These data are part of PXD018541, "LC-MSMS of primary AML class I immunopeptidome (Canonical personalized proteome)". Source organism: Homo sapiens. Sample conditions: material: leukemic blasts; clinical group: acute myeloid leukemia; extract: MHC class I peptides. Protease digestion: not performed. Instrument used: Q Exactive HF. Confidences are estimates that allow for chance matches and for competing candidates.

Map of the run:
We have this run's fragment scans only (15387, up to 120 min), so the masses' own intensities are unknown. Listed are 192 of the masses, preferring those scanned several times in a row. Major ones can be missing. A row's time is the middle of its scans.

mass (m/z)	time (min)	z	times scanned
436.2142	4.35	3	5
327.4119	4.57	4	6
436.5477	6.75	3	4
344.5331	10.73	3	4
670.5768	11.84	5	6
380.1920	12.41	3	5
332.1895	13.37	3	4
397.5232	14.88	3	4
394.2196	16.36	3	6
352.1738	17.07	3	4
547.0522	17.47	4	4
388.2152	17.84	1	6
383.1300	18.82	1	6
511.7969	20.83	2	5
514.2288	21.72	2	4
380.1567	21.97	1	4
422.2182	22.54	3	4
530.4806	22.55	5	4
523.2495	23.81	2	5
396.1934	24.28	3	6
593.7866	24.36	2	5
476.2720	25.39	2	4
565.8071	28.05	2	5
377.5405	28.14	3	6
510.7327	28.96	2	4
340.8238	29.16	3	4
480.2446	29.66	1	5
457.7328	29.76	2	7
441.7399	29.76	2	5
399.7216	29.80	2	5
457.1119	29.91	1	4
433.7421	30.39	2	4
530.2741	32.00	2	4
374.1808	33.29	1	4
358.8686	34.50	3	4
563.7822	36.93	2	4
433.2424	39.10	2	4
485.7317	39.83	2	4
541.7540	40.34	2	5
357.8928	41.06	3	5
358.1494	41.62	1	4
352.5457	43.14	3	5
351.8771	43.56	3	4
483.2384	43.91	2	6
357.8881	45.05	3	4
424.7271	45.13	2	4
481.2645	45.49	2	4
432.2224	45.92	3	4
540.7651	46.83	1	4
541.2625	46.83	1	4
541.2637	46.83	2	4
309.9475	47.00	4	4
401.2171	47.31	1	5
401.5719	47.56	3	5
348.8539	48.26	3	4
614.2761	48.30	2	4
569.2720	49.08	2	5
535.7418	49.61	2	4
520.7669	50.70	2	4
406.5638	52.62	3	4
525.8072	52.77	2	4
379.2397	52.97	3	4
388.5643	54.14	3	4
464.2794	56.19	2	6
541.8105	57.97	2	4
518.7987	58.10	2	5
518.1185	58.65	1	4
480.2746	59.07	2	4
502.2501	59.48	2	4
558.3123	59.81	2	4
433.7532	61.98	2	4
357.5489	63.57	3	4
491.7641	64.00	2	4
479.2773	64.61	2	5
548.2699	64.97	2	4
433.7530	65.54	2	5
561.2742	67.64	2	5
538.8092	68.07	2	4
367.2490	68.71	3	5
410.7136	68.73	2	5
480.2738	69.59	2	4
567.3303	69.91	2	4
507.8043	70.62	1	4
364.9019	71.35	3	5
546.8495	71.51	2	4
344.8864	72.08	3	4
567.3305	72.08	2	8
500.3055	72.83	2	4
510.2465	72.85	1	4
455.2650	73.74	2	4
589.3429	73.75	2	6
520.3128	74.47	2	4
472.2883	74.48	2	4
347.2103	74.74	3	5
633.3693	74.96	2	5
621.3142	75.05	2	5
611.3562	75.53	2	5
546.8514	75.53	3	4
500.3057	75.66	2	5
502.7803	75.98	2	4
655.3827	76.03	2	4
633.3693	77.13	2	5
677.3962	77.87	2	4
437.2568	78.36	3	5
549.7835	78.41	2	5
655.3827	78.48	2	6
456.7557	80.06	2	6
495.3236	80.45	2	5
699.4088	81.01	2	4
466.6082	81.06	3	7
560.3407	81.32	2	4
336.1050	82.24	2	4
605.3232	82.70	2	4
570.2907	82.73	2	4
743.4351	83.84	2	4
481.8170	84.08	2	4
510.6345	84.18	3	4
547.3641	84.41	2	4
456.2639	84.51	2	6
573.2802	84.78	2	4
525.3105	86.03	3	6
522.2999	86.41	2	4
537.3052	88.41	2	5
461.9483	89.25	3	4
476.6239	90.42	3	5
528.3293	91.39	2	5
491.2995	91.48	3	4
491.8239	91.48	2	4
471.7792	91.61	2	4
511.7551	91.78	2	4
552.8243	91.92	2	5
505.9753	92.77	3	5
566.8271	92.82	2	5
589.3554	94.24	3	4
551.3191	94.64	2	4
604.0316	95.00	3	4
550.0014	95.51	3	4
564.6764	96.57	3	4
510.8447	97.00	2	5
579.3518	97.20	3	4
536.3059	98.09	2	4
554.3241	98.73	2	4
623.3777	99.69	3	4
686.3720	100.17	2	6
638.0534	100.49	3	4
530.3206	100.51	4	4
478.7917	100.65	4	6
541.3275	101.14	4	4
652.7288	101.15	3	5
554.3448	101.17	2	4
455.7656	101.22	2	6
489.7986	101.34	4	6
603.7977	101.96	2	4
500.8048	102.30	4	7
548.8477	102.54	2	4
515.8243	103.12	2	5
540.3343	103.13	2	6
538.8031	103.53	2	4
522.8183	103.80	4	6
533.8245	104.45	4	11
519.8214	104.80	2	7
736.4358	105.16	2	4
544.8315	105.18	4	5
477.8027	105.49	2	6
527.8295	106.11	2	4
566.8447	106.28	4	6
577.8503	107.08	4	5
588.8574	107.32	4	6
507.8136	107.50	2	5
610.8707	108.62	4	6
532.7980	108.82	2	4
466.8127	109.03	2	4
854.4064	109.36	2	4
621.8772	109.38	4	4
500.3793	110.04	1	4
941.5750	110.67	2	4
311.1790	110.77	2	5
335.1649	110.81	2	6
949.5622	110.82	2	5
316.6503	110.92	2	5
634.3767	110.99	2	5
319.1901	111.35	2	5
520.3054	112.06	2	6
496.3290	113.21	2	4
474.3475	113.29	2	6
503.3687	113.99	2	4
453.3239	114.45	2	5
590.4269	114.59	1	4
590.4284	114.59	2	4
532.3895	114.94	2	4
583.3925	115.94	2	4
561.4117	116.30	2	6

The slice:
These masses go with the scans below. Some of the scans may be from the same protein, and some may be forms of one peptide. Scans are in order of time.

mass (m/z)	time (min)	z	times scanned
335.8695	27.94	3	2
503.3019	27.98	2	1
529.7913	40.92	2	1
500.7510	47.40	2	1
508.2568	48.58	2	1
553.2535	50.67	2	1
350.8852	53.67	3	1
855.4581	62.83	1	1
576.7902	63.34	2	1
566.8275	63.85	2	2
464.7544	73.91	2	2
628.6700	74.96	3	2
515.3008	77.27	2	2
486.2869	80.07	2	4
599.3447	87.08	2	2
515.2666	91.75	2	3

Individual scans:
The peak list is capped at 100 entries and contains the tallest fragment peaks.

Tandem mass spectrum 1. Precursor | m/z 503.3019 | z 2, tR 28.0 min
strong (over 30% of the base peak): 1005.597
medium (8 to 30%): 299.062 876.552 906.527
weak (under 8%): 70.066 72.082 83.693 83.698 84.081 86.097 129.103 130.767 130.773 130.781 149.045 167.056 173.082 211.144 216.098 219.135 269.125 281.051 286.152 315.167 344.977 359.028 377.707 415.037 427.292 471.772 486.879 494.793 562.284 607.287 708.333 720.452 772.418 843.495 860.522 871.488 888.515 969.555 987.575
Sequence: ERHRPLVV, 98%
Protein: Protein CBFA2T3 (CBFA2T3, O75081)
Ion assignments: immonium P at 70.066, immonium V at 72.082, immonium L/I at 86.097, b2-NH3 at 269.125, b2 at 286.152, y4 at 427.292, p-NH3^2 at 494.793, b4-NH3 at 562.284, y6 at 720.452, b6-NH3 at 772.418, a7 at 860.522, b7-NH3 at 871.488, y7 at 876.552, b7 at 888.515, p at 1005.597

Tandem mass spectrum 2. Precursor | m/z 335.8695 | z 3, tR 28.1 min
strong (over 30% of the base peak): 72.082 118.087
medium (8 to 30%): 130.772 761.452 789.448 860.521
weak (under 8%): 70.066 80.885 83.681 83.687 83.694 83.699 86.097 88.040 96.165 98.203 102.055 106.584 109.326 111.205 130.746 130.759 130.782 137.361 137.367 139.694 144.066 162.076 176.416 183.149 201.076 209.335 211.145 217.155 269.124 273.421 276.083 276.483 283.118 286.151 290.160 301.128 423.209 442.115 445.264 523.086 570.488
Sequence: ERHRPLVV, 98%
Protein: Protein CBFA2T3 (CBFA2T3, O75081)
Ion assignments: immonium P at 70.066, immonium V at 72.082, immonium L/I at 86.097, a1 at 102.055, y1 at 118.087, int. PL-CO at 183.149, int. PL at 211.145, y2 at 217.155, b2-NH3 at 269.124, b2 at 286.151, b4^2 at 290.160, b3 at 423.209, a6 at 761.452, b6 at 789.448

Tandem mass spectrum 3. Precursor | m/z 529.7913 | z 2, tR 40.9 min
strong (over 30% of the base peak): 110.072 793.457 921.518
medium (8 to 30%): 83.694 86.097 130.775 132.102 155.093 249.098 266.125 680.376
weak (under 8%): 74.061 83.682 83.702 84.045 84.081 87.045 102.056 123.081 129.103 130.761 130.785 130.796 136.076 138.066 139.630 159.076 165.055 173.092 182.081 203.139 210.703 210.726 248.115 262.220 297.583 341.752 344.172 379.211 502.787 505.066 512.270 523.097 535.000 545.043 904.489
Sequence: HQLYRASAL, 95%
Protein: Tetratricopeptide repeat protein 28 (TTC28, Q96AY4)
Ion assignments: immonium Q-NH3 at 84.045, immonium L/I at 86.097, immonium H at 110.072, y1 at 132.102, immonium Y at 136.076, int. AS at 159.076, y2 at 203.139, b2-H2O at 248.115, b2-NH3 at 249.098, b2 at 266.125, b3 at 379.211, y6 at 680.376, y7 at 793.457, y8-NH3 at 904.489, y8 at 921.518

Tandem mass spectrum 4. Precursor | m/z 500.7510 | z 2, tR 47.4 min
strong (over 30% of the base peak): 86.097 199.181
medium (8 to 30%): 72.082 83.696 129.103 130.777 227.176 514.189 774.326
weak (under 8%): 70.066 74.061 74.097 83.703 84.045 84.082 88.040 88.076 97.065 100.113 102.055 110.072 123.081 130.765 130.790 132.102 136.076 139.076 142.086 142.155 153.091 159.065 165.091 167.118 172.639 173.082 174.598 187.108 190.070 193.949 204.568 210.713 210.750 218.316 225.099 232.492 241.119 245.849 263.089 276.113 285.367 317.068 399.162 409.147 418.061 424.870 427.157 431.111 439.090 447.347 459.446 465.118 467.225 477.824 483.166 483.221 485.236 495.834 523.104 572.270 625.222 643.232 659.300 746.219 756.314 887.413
Sequence: LLDSSHSEL, 99%
Protein: Protein PML (PML, P29590)
Ion assignments: immonium E-H2O at 84.045, immonium L/I at 86.097, immonium D at 88.040, immonium E at 102.055, immonium H at 110.072, y1 at 132.102, a2 at 199.181, int. SH at 225.099, b2 at 227.176, int. SSHS at 399.162, int. DSSH at 427.157, y4-H2O at 467.225, y4 at 485.236, y5 at 572.270, y6 at 659.300, y7-H2O at 756.314, y7 at 774.326, y8 at 887.413

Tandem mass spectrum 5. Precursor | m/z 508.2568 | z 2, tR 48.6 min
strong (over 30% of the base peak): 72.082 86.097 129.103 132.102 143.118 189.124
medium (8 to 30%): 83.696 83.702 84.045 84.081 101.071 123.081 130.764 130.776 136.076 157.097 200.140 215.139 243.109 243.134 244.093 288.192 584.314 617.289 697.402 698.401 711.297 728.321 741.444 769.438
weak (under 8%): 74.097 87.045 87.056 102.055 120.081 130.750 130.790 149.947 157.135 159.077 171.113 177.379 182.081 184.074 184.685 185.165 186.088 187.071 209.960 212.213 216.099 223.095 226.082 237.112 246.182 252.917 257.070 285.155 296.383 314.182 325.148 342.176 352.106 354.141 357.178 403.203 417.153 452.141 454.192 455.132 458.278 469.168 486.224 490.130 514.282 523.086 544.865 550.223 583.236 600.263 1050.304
Sequence: IENEGGQVGL, 99%
Protein: Adhesion G protein-coupled receptor E5 (ADGRE5, P48960)
Ion assignments: immonium V at 72.082, immonium E-H2O at 84.045, immonium L/I at 86.097, immonium N at 87.056, immonium Q at 101.071, immonium E at 102.055, int. VG-CO at 129.103, y1 at 132.102, int. VG at 157.097, int. EG-CO at 159.077, y2-H2O at 171.113, int. GQ at 186.088, int. EG at 187.071, y2 at 189.124, a2 at 215.139, int. EN-CO at 216.099, int. EN-H2O at 226.082, int. GGQ at 243.109, b2 at 243.134, int. EN at 244.093, int. GQV at 285.155, y3 at 288.192, int. GGQV at 342.176, b3 at 357.178, b4 at 486.224, b6-NH3 at 583.236, b6 at 600.263, b7-NH3 at 711.297, b7 at 728.321

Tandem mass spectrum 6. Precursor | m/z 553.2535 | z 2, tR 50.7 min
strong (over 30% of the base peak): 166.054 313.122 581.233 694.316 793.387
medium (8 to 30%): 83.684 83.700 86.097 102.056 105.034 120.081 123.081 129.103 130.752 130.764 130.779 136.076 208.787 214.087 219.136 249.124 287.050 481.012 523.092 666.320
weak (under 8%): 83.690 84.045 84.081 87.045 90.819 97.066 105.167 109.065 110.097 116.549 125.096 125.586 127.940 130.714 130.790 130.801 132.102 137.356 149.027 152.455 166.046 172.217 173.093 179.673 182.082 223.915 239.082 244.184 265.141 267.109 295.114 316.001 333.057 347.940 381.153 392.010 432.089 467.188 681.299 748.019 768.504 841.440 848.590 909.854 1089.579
Sequence: AEEHNIVFM[Oxidation], 99%
Protein: Tuftelin-interacting protein 11 (TFIP11, Q9UBB9)
Ion assignments: immonium E-H2O at 84.045, immonium L/I at 86.097, immonium E at 102.056, immonium F at 120.081, y1 at 166.054, a2 at 173.093, y2-CH4SO at 249.124, int. EH at 267.109, y2-H2O at 295.114, y2 at 313.122, int. EHN at 381.153, b4 at 467.188, b5 at 581.233, a6 at 666.320, b6 at 694.316, b7 at 793.387

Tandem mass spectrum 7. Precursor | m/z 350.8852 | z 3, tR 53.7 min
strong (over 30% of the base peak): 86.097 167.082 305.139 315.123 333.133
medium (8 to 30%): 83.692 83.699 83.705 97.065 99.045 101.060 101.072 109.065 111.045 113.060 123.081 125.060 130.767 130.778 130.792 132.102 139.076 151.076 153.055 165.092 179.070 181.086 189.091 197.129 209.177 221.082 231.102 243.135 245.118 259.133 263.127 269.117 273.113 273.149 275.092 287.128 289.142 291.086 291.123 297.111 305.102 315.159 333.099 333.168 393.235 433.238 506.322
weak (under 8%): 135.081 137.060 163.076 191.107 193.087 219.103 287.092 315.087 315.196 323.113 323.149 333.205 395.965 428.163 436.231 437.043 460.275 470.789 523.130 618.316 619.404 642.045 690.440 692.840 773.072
Sequence: VRHLIATQL, 99%
Protein: Adhesion G protein-coupled receptor E5 (ADGRE5, P48960)
Ion assignments: immonium L/I at 86.097, immonium Q at 101.072, y1 at 132.102, y2-NH3 at 243.135, b3 at 393.235, b8^2 at 460.275, b4 at 506.322, b5 at 619.404, b6 at 690.440

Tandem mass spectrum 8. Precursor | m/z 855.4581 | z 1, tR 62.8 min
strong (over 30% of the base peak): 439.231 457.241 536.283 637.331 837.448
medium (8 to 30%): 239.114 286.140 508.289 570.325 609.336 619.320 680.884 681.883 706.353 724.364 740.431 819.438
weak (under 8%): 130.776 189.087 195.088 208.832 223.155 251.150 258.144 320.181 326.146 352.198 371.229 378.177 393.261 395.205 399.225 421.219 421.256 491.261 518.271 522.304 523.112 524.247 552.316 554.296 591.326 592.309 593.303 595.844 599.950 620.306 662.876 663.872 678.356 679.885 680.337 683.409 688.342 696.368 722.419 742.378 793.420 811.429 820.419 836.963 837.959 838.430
Sequence: DGLIHTSL, 99%
Protein: Phosphatidylinositol-3,5-bisphosphate 3-phosphatase MTMR14 (MTMR14, Q8NCE2)
Ion assignments: int. TS at 189.087, int. IH-CO at 223.155, int. HT at 239.114, int. IH at 251.150, a3 at 258.144, b3 at 286.140, y3 at 320.181, int. HTS at 326.146, int. IHT at 352.198, a4 at 371.229, b4 at 399.225, int. GLIH at 421.256, y4-H2O at 439.231, y4 at 457.241, a5 at 508.289, b5-H2O at 518.271, b5 at 536.283, y5-H2O at 552.316, y5 at 570.325, a6 at 609.336, b6-H2O at 619.320, b6 at 637.331, y6 at 683.409, a7 at 696.368, b7-H2O at 706.353, y7-H2O at 722.419, b7 at 724.364, y7 at 740.431, p-H2O at 837.448, p-NH3 at 838.430

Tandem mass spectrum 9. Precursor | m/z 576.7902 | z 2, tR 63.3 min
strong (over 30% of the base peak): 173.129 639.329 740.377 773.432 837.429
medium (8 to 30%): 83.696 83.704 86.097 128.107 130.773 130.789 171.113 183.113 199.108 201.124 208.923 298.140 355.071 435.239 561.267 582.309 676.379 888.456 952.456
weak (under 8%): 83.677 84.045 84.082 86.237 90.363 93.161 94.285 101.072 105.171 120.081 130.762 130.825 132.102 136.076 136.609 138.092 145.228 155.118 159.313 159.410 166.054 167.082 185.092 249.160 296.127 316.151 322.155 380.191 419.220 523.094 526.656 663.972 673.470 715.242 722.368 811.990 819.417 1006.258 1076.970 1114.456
Sequence: VTDPTGFLRM[Oxidation], 99%
Protein: Tetratricopeptide repeat protein 28 (TTC28, Q96AY4)
Ion assignments: immonium L/I at 86.097, immonium F at 120.081, y1 at 166.054, int. PT-CO at 171.113, a2 at 173.129, b2-H2O at 183.113, int. PT at 199.108, b2 at 201.124, b3-H2O at 298.140, b3 at 316.151, y2 at 322.155, y7^2 at 419.220, y3 at 435.239, y4 at 582.309, y5 at 639.329, y6-CH4SO at 676.379, y6-H2O at 722.368, y6 at 740.377, y7-CH4SO at 773.432, y7-H2O at 819.417, y7 at 837.429, y8-CH4SO at 888.456, y8 at 952.456

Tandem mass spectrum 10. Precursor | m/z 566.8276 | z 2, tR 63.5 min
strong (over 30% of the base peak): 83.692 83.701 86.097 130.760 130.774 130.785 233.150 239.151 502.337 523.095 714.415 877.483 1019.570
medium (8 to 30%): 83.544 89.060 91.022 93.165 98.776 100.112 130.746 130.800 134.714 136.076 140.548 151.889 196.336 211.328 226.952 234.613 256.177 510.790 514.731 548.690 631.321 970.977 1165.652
Sequence: VRYPDRITL, 99%
Protein: Serine/threonine-protein phosphatase 4 catalytic subunit (PPP4C, P60510)
Ion assignments: immonium L/I at 86.097, immonium Y at 136.076, y2 at 233.150, b2-NH3 at 239.151, b2 at 256.177, y4 at 502.337, b5 at 631.321, y6 at 714.415, y7 at 877.483

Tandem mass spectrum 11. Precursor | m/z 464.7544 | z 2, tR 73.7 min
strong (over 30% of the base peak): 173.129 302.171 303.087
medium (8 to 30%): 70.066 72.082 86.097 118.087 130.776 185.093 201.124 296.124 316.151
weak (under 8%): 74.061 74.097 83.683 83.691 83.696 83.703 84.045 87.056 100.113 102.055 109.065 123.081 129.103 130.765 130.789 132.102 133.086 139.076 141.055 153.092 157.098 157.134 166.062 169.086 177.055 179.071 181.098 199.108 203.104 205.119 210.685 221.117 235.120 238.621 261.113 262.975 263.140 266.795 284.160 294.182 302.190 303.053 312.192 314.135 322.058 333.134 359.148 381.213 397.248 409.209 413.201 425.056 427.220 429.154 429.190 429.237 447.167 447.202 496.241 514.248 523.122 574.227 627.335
Sequence: SLDPTLPSV, 99%
Protein: Probable E3 ubiquitin-protein ligase HERC1 (HERC1, Q15751)
Ion assignments: immonium P at 70.066, immonium V at 72.082, immonium T at 74.061, immonium L/I at 86.097, y1 at 118.087, int. PS-CO at 157.098, a2 at 173.129, int. PT-H2O at 181.098, int. PS at 185.093, int. PT at 199.108, b2 at 201.124, y2 at 205.119, y3-H2O at 284.160, int. PTL-H2O at 294.182, int. DPT-H2O at 296.124, y3 at 302.171, int. PTL at 312.192, int. DPT at 314.135, b3 at 316.151, y4-H2O at 397.248, b4 at 413.201, int. LDPT at 427.220, b5-H2O at 496.241, b5 at 514.248, b6 at 627.335

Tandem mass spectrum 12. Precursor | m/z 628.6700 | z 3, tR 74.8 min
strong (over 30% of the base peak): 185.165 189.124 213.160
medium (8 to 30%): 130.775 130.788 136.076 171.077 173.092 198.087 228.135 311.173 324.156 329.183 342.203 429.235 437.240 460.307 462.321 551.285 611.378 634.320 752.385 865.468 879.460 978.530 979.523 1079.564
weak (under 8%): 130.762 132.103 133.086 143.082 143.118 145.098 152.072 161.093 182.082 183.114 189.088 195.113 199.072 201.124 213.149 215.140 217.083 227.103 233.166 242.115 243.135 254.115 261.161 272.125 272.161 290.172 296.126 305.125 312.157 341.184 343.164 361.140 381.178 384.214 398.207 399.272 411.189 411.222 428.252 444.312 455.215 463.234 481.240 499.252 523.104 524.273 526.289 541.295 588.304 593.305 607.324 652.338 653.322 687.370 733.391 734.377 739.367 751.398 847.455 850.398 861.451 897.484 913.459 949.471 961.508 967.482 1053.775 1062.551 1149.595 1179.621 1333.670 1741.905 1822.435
Sequence: VIESPPEINTVQVTSTAV, 99%
Protein: Kappa-casein (CSN3, P02668, Bos taurus), a common contaminant
Ion assignments: a2 at 185.165, y2 at 189.124, b2 at 213.160, y3-H2O at 272.161, y3 at 290.172, int. INT-H2O at 311.173, int. PPE at 324.156, int. INT at 329.183, b3 at 342.203, int. ESPP at 411.189, b4-H2O at 411.222, int. INTV at 428.252, b4 at 429.235, int. PPEI at 437.240, b5 at 526.289, int. PPEIN at 551.285, y7-H2O at 687.370, b7-H2O at 734.377, b7 at 752.385, b8-H2O at 847.455, b8 at 865.468, b9-H2O at 961.508, b10-H2O at 1062.551, b11 at 1179.621

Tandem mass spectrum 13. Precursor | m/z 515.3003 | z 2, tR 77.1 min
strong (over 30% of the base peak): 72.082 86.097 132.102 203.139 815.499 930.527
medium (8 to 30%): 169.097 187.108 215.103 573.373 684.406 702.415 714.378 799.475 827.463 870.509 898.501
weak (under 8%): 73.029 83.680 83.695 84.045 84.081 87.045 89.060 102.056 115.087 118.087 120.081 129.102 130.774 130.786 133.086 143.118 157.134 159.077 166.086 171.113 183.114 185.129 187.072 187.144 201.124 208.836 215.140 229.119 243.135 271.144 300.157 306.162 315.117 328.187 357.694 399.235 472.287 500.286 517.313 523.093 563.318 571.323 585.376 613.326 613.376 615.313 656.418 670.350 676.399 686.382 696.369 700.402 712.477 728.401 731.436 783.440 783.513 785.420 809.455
Sequence: VDLERTIAL, 99%
Protein: Probable E3 ubiquitin-protein ligase HERC1 (HERC1, Q15751)
Ion assignments: immonium V at 72.082, immonium E-H2O at 84.045, immonium L/I at 86.097, immonium E at 102.056, y1 at 132.102, y2-H2O at 185.129, a2 at 187.108, int. TI-CO at 187.144, int. DL-CO at 201.124, y2 at 203.139, b2 at 215.103, int. TI at 215.140, int. DL at 229.119, int. LE at 243.135, b3 at 328.187, b6^2 at 357.694, int. LER at 399.235, int. LERT at 500.286, y5 at 573.373, b5 at 613.326, y6-H2O at 684.406, a6 at 686.382, b6-H2O at 696.369, y6 at 702.415, b6 at 714.378, b7-H2O at 809.455, y7 at 815.499, b7 at 827.463, a8 at 870.509, b8 at 898.501, y8 at 930.527

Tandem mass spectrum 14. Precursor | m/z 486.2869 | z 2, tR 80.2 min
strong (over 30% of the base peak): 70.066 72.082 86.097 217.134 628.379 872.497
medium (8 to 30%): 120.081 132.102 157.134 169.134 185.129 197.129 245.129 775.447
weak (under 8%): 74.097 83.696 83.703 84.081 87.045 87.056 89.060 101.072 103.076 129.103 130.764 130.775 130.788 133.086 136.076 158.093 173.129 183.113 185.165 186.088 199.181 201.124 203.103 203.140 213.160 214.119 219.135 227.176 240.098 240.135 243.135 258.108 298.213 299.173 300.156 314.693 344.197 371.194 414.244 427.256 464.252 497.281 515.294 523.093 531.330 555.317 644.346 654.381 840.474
Sequence: VPFPRVGSL, 99%
Protein: Decreased expression in renal and prostate cancer protein (DERPC, P0CG12)
Ion assignments: immonium P at 70.066, immonium V at 72.082, immonium L/I at 86.097, immonium F at 120.081, y1 at 132.102, a2 at 169.134, b2 at 197.129, y2-H2O at 201.124, int. PF-CO at 217.134, y2 at 219.135, int. PF at 245.129, y6^2 at 314.693, b3 at 344.197, int. PRVGS at 497.281, y5 at 531.330, y6 at 628.379, y7 at 775.447, b8 at 840.474, y8 at 872.497

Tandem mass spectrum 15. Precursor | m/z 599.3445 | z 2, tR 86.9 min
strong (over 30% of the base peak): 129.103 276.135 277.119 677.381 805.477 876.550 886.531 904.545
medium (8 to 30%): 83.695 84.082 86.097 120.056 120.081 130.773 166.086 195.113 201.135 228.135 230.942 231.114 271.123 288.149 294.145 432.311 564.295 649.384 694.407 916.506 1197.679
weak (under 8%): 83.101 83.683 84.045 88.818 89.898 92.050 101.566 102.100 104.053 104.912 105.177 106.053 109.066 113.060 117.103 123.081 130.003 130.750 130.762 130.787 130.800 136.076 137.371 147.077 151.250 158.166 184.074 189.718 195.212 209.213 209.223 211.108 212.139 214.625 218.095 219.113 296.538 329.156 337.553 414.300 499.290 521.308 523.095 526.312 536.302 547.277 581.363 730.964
Sequence: MRYLLKVQF, 99%
Protein: Poly [ADP-ribose] polymerase 2 (PARP2, Q9UGN5)
Ion assignments: immonium Q-NH3 at 84.045, immonium K-NH3 at 84.082, immonium L/I at 86.097, immonium M at 104.053, immonium F at 120.081, immonium Y at 136.076, y1 at 166.086, int. VQ at 228.135, b2-NH3 at 271.123, y2-H2O at 276.135, y2-NH3 at 277.119, b2 at 288.149, y2 at 294.145, y4 at 521.308, a4 at 536.302, b4 at 564.295, a5 at 649.384, b5 at 677.381, b6 at 805.477, a7 at 876.550, b7-H2O at 886.531, b7 at 904.545, p at 1197.679

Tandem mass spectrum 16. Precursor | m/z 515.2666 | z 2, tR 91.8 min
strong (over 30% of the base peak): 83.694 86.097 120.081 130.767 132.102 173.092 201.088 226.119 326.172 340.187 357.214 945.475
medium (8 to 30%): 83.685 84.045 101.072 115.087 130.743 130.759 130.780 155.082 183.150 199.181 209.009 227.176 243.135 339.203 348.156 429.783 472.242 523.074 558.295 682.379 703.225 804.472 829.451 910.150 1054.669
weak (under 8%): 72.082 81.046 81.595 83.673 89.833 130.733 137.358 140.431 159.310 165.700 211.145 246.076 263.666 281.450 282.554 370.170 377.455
Sequence: AEFPLDPQL, 99%
Protein: ATP-dependent RNA helicase DHX15 (DHX15, O43143)
Ion assignments: immonium E-H2O at 84.045, immonium L/I at 86.097, immonium Q at 101.072, immonium F at 120.081, y1 at 132.102, a2 at 173.092, int. PL-CO at 183.150, b2 at 201.088, int. PL at 211.145, int. PQ at 226.119, y2-NH3 at 243.135, int. PLD at 326.172, y3-H2O at 339.203, y3-NH3 at 340.187, b3 at 348.156, y3 at 357.214, y4 at 472.242, b5 at 558.295, y6 at 682.379, y7 at 829.451

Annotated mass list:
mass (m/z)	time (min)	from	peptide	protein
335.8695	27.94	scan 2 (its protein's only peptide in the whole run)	ERHRPLVV	CBFA2T3 (rests on one peptide)
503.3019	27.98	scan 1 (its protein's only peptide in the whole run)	ERHRPLVV	CBFA2T3 (rests on one peptide)
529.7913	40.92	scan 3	HQLYRASAL	TTC28
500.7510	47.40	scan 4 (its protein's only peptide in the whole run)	LLDSSHSEL	PML (rests on one peptide)
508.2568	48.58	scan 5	IENEGGQVGL	ADGRE5
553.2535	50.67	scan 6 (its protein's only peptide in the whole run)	AEEHNIVFM[Oxidation]	TFIP11 (rests on one peptide)
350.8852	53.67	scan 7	VRHLIATQL	ADGRE5
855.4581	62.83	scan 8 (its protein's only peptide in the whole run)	DGLIHTSL	MTMR14 (rests on one peptide)
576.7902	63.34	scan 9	VTDPTGFLRM[Oxidation]	TTC28
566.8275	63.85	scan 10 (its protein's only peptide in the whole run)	VRYPDRITL	PPP4C (rests on one peptide)
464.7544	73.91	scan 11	SLDPTLPSV	HERC1
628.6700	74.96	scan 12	VIESPPEINTVQVTSTAV	CSN3 of Bos taurus, a contaminant
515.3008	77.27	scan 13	VDLERTIAL	HERC1
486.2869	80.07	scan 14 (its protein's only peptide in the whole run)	VPFPRVGSL	DERPC (rests on one peptide)
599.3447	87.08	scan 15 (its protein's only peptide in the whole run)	MRYLLKVQF	PARP2 (rests on one peptide)
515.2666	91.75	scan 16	AEFPLDPQL	DHX15

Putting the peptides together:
- Scans 3 and 9: 2 peptides of Tetratricopeptide repeat protein 28 (TTC28, Q96AY4). These scans cover residues 1138-1146 and 1340-1349 of its 2481 residues.
- Scans 5 and 7: 2 peptides of Adhesion G protein-coupled receptor E5 (ADGRE5, P48960). These scans cover residues 322-330 and 601-610 of its 835 residues.
- Scans 11 and 13: 2 peptides of Probable E3 ubiquitin-protein ligase HERC1 (HERC1, Q15751). These scans cover residues 1139-1147 and 2467-2475 of its 4861 residues.